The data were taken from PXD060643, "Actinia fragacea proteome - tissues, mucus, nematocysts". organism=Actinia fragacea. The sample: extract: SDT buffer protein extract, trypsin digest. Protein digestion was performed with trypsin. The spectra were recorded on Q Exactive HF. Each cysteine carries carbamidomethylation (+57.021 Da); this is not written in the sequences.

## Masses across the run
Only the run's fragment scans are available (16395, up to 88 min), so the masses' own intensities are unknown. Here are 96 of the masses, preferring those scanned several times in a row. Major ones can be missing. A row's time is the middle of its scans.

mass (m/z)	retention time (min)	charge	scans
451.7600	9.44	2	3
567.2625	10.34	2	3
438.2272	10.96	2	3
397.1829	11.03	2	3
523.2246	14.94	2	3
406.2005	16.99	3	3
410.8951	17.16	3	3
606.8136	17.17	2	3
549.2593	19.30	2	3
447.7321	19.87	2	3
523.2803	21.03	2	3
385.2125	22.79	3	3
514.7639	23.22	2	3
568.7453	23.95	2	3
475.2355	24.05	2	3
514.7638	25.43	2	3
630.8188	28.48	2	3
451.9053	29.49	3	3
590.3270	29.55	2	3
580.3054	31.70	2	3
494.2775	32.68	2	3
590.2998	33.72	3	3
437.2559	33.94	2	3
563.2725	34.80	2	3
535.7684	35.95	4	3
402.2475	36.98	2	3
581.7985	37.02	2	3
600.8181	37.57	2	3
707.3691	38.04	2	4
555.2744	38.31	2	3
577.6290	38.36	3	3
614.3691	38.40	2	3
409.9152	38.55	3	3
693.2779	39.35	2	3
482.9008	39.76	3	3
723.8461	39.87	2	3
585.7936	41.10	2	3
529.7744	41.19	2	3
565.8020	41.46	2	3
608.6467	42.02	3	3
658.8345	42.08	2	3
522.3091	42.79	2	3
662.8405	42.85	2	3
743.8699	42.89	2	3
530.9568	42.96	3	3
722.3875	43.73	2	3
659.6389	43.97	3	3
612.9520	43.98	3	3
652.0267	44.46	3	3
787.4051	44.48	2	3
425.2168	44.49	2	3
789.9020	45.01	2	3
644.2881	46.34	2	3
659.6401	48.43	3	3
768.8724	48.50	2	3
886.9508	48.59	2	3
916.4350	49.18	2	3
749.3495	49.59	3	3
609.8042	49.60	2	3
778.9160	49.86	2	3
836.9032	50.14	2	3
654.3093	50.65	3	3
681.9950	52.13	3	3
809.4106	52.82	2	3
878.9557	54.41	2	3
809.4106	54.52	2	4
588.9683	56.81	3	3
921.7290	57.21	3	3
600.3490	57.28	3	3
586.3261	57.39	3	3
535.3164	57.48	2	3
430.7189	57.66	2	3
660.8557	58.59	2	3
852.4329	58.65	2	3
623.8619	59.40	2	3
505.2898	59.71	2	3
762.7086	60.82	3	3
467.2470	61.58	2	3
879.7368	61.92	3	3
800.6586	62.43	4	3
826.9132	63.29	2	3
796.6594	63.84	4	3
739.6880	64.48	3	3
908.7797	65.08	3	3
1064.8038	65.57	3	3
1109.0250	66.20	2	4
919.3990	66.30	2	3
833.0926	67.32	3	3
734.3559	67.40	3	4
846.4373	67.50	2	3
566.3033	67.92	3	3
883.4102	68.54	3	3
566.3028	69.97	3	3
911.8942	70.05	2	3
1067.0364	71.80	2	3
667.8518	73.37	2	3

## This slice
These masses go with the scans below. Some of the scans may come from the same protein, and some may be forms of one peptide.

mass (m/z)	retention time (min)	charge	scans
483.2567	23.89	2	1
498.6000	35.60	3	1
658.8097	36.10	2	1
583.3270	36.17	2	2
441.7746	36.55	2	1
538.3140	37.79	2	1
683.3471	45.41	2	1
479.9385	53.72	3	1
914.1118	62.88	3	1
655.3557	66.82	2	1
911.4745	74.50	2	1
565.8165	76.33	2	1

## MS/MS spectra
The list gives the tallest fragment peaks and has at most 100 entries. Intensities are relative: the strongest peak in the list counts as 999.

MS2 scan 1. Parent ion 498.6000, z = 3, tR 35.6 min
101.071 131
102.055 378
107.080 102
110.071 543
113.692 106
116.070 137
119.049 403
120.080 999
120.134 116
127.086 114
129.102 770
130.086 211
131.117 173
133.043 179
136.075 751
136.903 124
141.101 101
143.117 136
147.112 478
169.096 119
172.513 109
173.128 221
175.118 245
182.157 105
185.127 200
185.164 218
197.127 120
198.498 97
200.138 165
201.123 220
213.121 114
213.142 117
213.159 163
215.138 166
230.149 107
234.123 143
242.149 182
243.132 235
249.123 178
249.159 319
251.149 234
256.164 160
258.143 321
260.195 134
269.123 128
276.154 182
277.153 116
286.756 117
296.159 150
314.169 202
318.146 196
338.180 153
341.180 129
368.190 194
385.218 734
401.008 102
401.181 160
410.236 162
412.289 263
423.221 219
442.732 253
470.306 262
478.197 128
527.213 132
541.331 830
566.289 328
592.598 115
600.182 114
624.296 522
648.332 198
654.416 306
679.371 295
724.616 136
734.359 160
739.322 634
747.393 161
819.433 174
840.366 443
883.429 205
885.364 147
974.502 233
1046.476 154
Call: KAVIELTDSNFEK
Probability: 99%
Annotated peaks:
102.055  immonium E
120.080  immonium F
129.102  y1-H2O
130.086  y1-NH3
141.101  b3-H2O++
147.112  y1
200.138  b2
258.143  y2-H2O
276.154  y2
412.289  b4
423.221  y3
541.331  b5
624.296  y5
654.416  b6
739.322  y6
747.393  p++
840.366  y7

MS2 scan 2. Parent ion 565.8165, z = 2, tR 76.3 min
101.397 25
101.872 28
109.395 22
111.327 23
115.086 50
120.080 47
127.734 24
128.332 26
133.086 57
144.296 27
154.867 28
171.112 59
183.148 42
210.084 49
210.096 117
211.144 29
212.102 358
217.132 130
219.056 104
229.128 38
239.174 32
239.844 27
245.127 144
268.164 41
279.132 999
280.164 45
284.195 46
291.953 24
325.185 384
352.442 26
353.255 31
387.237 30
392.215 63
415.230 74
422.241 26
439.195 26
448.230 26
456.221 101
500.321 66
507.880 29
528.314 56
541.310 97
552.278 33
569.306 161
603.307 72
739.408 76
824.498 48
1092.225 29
Call: LGLPFPNLPY
Probability: 99%
Annotated peaks:
120.080  immonium F
171.112  b2
268.164  GLP internal
279.132  y2
284.195  b3
325.185  PNL internal
392.215  y3
415.230  GLPF internal
456.221  PFPN internal
500.321  a5
528.314  b5
569.306  PFPNL internal
603.307  y5
739.408  b7

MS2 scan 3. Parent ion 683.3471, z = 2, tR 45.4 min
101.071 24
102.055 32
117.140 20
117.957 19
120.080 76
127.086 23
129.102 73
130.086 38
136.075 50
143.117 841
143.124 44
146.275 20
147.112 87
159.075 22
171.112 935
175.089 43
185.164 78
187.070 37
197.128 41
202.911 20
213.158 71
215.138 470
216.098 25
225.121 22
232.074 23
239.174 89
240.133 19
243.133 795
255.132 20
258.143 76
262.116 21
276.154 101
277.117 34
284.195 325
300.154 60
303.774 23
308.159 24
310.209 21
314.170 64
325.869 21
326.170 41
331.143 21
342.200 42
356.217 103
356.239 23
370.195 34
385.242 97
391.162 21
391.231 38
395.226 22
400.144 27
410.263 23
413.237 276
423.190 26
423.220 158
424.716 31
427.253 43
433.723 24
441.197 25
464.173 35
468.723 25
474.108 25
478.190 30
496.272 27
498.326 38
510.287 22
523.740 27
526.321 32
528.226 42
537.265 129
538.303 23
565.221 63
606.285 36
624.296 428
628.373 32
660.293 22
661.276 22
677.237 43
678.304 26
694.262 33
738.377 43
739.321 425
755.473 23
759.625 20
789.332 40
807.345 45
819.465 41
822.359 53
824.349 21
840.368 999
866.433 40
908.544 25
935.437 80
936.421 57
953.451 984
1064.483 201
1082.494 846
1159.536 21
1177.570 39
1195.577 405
Relative to scan 1, this peptide measures about 128.10 Da lighter. Shared peaks include scan 1's y1, y2, y3, y5, y6 and y7. Moved by the same mass: that scan's b4 to 284.195 (b3 here), b5 to 413.237 (b4 here), b6 to 526.321 (b5 here).
Call: AVIELTDSNFEK
Probability: 99%
Annotated peaks:
102.055  immonium E
120.080  immonium F
129.102  y1-H2O
130.086  y1-NH3
143.117  a2
147.112  y1
171.112  b2
185.164  VI-CO internal
197.128  LT-H2O internal
213.158  VI internal
215.138  LT internal
225.121  IE-H2O internal
243.133  IE internal
258.143  y2-H2O
262.116  NF internal
276.154  y2
277.117  FE internal
284.195  b3
342.200  VIE internal
356.217  IEL internal
385.242  a4
391.162  NFE internal
395.226  b4-H2O
413.237  b4
423.220  y3
464.173  DSNF internal
478.190  SNFE internal
498.326  a5
526.321  b5
537.265  y4
606.285  y5-H2O
624.296  y5
739.321  y6
822.359  y7-H2O
840.368  y7
935.437  y8-H2O
936.421  y8-NH3
953.451  y8
1064.483  y9-H2O
1082.494  y9
1177.570  y10-H2O
1195.577  y10

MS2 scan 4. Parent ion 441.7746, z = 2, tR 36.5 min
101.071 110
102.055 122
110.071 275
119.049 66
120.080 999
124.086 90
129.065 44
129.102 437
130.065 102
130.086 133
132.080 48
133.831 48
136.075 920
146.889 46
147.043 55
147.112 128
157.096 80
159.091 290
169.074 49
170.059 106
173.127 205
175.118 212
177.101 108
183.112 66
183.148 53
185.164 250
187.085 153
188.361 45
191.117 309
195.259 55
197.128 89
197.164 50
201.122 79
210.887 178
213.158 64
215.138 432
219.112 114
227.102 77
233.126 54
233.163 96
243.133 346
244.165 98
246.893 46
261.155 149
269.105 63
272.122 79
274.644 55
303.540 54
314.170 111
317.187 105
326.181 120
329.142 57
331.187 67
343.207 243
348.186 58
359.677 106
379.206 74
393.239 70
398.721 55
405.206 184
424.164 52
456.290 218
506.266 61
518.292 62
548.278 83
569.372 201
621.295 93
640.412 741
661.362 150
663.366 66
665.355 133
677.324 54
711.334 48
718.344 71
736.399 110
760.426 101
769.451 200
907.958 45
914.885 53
Call: not identified

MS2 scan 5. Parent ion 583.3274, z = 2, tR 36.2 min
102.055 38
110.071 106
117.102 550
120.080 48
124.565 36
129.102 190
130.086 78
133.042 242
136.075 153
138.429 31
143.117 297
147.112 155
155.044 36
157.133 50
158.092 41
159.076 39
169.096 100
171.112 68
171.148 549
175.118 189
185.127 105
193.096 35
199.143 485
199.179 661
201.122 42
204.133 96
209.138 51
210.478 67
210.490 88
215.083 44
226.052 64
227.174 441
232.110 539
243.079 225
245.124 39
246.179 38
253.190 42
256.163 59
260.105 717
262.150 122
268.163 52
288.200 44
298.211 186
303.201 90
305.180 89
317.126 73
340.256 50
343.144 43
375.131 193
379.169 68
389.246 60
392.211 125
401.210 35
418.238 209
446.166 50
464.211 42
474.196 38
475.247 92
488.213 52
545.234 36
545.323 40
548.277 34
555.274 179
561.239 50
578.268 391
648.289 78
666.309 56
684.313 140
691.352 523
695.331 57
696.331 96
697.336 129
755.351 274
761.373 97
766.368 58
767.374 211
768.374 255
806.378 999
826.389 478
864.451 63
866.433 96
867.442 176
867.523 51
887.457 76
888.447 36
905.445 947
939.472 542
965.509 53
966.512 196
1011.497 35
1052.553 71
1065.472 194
Call: ILIAAEYSGTK
Probability: 99%
Annotated peaks:
102.055  immonium E
129.102  y1-H2O
130.086  y1-NH3
136.075  immonium Y
147.112  y1
199.179  a2
227.174  b2
256.163  IAA internal
305.180  y3
340.256  b3
392.211  y4
555.274  y5
666.309  y6-H2O
684.313  y6
755.351  y7
826.389  y8
939.472  y9
1052.553  y10
Another precursor seems to contribute: VVVVAGYGDVGK [z=2] - b2 199.143, y2 204.133, b3 298.211, y3 303.201, y5 475.247, y7 695.331, y8 766.368

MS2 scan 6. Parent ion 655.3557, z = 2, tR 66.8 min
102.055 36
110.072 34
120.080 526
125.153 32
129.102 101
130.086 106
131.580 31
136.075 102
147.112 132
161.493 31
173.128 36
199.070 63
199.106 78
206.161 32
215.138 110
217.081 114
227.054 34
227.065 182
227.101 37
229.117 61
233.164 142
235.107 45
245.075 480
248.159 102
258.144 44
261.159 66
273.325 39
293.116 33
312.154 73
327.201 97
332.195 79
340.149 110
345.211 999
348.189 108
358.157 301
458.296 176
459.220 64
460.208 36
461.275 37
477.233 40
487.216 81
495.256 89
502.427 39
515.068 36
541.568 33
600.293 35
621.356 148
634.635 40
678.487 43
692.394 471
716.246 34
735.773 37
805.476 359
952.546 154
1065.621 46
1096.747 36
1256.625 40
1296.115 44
Call: EDLFIAYLPTK
Probability: 99%
Annotated peaks:
102.055  a1
120.080  immonium F
129.102  y1-H2O
130.086  y1-NH3
136.075  immonium Y
147.112  y1
199.106  PT internal
217.081  a2
227.065  b2-H2O
229.117  DL internal
233.164  LF-CO internal
235.107  AY internal
245.075  b2
248.159  y2
261.159  LF internal
327.201  y3-H2O
332.195  FIA internal
340.149  b3-H2O
345.211  y3
348.189  IAY internal
358.157  b3
458.296  y4
461.275  IAYL internal
487.216  b4-H2O
495.256  FIAY internal
621.356  y5
692.394  y6
805.476  y7
952.546  y8
1065.621  y9

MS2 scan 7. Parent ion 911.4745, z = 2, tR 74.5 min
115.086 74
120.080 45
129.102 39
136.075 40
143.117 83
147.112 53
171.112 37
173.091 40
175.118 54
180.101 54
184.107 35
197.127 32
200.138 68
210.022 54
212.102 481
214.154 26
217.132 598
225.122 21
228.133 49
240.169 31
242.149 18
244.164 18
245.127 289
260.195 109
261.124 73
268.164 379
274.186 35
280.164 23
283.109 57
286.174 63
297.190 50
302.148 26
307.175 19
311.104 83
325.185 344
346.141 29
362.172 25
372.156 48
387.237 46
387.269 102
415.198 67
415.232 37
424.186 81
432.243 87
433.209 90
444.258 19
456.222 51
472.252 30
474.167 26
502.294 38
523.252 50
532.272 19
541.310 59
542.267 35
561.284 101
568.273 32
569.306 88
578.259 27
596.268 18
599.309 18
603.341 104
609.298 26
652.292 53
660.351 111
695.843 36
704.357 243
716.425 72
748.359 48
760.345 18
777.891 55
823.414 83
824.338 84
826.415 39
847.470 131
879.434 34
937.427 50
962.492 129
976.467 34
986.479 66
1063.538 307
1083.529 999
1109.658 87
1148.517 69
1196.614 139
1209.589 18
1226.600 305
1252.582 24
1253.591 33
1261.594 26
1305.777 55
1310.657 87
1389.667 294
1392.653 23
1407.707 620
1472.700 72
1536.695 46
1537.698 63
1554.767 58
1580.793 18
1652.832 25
Call: GLPFPNLPYYVEGDLK
Probability: 99%
Annotated peaks:
120.080  immonium F
129.102  y1-H2O
136.075  immonium Y
143.117  a2
147.112  y1
171.112  b2
240.169  a3
260.195  y2
268.164  b3
325.185  PNL internal
387.237  a4
415.232  b4
424.186  PYY internal
432.243  y4
456.222  PFPN internal
472.252  FPNL internal
523.252  PYYV internal
542.267  y9++
561.284  y5
569.306  PFPNL internal
609.298  b6-NH3
652.292  PYYVE internal
660.351  y6
695.843  y12-NH3++
704.357  y12++
748.359  PNLPYY internal
777.891  y13++
823.414  y7
826.415  y14++
986.479  y8
1083.529  y9
1196.614  y10
1310.657  y11
1407.707  y12
1554.767  y13

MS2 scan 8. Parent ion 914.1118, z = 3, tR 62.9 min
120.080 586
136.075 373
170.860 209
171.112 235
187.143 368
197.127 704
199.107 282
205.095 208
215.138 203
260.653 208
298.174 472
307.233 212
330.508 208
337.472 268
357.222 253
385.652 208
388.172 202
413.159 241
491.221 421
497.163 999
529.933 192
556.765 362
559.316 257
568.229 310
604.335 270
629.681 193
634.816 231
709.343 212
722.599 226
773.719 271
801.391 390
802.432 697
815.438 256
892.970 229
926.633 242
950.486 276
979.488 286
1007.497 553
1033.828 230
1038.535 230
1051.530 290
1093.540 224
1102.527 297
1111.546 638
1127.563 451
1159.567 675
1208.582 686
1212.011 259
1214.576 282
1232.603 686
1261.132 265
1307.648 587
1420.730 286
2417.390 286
Call: unknown

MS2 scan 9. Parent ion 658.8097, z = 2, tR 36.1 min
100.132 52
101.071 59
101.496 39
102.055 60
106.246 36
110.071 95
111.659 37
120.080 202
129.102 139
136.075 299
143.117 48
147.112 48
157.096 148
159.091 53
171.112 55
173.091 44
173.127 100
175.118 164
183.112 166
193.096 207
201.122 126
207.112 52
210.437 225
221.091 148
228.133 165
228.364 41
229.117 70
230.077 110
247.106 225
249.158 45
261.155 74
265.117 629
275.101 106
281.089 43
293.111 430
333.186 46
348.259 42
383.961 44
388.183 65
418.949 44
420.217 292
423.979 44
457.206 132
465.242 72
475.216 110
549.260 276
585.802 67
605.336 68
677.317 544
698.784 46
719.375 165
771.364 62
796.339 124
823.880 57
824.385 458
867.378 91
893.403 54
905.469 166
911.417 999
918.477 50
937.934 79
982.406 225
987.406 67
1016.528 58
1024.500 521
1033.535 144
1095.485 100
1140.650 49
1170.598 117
Call: EYLSFQESSAR
Probability: 99%
Annotated peaks:
101.071  immonium Q
102.055  a1
120.080  immonium F
136.075  immonium Y
173.127  LS-CO internal
175.118  y1
183.112  LS-H2O internal
201.122  LS internal
265.117  a2
275.101  b2-H2O
293.111  b2
333.186  y3
388.183  b3-H2O
420.217  y4
475.216  b4-H2O
549.260  y5
677.317  y6
824.385  y7
893.403  y8-H2O
911.417  y8
1024.500  y9

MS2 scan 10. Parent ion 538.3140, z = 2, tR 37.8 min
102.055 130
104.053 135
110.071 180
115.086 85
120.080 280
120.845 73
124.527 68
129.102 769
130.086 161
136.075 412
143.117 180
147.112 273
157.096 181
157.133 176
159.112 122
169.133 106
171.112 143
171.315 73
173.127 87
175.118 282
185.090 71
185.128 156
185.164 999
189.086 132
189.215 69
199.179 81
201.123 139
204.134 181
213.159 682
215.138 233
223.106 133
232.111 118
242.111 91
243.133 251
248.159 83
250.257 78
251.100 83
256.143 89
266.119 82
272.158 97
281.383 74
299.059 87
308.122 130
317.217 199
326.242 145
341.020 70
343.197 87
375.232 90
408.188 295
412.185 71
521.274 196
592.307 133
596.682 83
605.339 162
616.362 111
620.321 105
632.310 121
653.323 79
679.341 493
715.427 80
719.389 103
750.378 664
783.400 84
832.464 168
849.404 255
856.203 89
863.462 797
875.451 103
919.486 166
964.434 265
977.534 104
Call: VLLASAICTK
Probability: 99%
Annotated peaks:
129.102  y1-H2O
130.086  y1-NH3
147.112  y1
185.164  a2
213.159  b2
248.159  y2
272.158  LAS internal
326.242  b3
343.197  LASA internal
408.188  y3
521.274  y4
592.307  y5
679.341  y6
750.378  y7
863.462  y8

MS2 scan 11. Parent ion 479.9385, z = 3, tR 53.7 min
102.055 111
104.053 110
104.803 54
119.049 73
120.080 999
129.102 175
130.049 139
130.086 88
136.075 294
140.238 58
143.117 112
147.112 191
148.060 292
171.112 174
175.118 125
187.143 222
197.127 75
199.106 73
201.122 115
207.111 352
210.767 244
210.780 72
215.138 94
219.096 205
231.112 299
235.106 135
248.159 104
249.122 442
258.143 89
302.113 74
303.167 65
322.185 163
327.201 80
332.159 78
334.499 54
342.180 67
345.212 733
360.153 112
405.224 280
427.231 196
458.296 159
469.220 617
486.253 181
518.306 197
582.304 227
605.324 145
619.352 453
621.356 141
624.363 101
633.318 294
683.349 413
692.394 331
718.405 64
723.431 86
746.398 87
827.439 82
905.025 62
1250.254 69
Relative to scan 6, the neutral mass is about 128.10 Da heavier. Recurring here: that scan's y1, y2, y3, y4, y5 and y6. Shifted by that mass: that scan's b3 to 486.253 (b4 here).
Call: KEDLFIAYLPTK
Probability: 99%
Annotated peaks:
102.055  immonium E
120.080  immonium F
129.102  y1-H2O
130.086  y1-NH3
136.075  immonium Y
147.112  y1
248.159  y2
258.143  b2
327.201  y3-H2O
345.212  y3
458.296  y4
486.253  b4
605.324  a5
621.356  y5
633.318  b5
692.394  y6
718.405  a6
746.398  b6

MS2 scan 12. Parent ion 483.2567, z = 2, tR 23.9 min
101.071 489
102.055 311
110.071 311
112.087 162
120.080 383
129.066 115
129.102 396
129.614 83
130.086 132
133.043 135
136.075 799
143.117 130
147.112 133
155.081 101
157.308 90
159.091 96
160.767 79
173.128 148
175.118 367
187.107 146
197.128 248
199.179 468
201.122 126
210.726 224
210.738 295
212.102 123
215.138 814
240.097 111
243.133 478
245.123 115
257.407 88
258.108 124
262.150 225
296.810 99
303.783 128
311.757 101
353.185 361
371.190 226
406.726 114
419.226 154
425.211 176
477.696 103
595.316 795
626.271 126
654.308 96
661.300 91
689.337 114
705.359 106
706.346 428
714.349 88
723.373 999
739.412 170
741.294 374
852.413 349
Call: LEQLGYSR
Probability: 99%
Annotated peaks:
101.071  immonium Q
102.055  immonium E
112.087  immonium R-NH3
136.075  immonium Y
175.118  y1
215.138  a2
240.097  EQ-H2O internal
243.133  b2
245.123  y2-NH3
258.108  EQ internal
262.150  y2
353.185  b3-H2O
371.190  b3
425.211  y3
595.316  y5
705.359  y6-H2O
706.346  y6-NH3
723.373  y6
852.413  y7

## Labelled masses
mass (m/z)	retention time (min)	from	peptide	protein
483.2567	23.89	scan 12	LEQLGYSR	phosphoethanolamine N-methyltransferase (A0A6P8HIY7)
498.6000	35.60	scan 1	KAVIELTDSNFEK	protein disulfide-isomerase (A0A6P8I3T1)
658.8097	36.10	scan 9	EYLSFQESSAR	glutathione transferase (A0A6P8IZ88)
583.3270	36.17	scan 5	ILIAAEYSGTK	Elongation factor 1-gamma (A0A6P8HTP2)
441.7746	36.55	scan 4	no label	-
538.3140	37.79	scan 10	VLLASAICTK	Coatomer subunit delta (A0A6P8H2C2)
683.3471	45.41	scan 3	AVIELTDSNFEK	protein disulfide-isomerase (A0A6P8I3T1)
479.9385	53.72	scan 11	KEDLFIAYLPTK	phosphoethanolamine N-methyltransferase (A0A6P8HIY7)
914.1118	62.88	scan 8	no label	-
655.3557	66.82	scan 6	EDLFIAYLPTK	phosphoethanolamine N-methyltransferase (A0A6P8HIY7)
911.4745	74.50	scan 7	GLPFPNLPYYVEGDLK	glutathione transferase (A0A6P8IZ88)
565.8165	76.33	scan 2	LGLPFPNLPY	glutathione transferase (A0A6P8IZ88)

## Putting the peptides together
- Scans 1 and 3: 2 peptides of protein disulfide-isomerase (LOC116298807, A0A6P8I3T1, Actinia tenebrosa). These scans cover residues 157-169 of its 439 residues.
- Scans 2, 7 and 9: 3 peptides of glutathione transferase (LOC116306842, A0A6P8IZ88, Actinia tenebrosa). These scans cover residues 54-70 and 198-208 of its 227 residues.
- Scans 6, 11 and 12: 3 peptides of phosphoethanolamine N-methyltransferase (LOC116291760, A0A6P8HIY7, Actinia tenebrosa). These scans cover residues 23-30 and 185-196 of its 276 residues.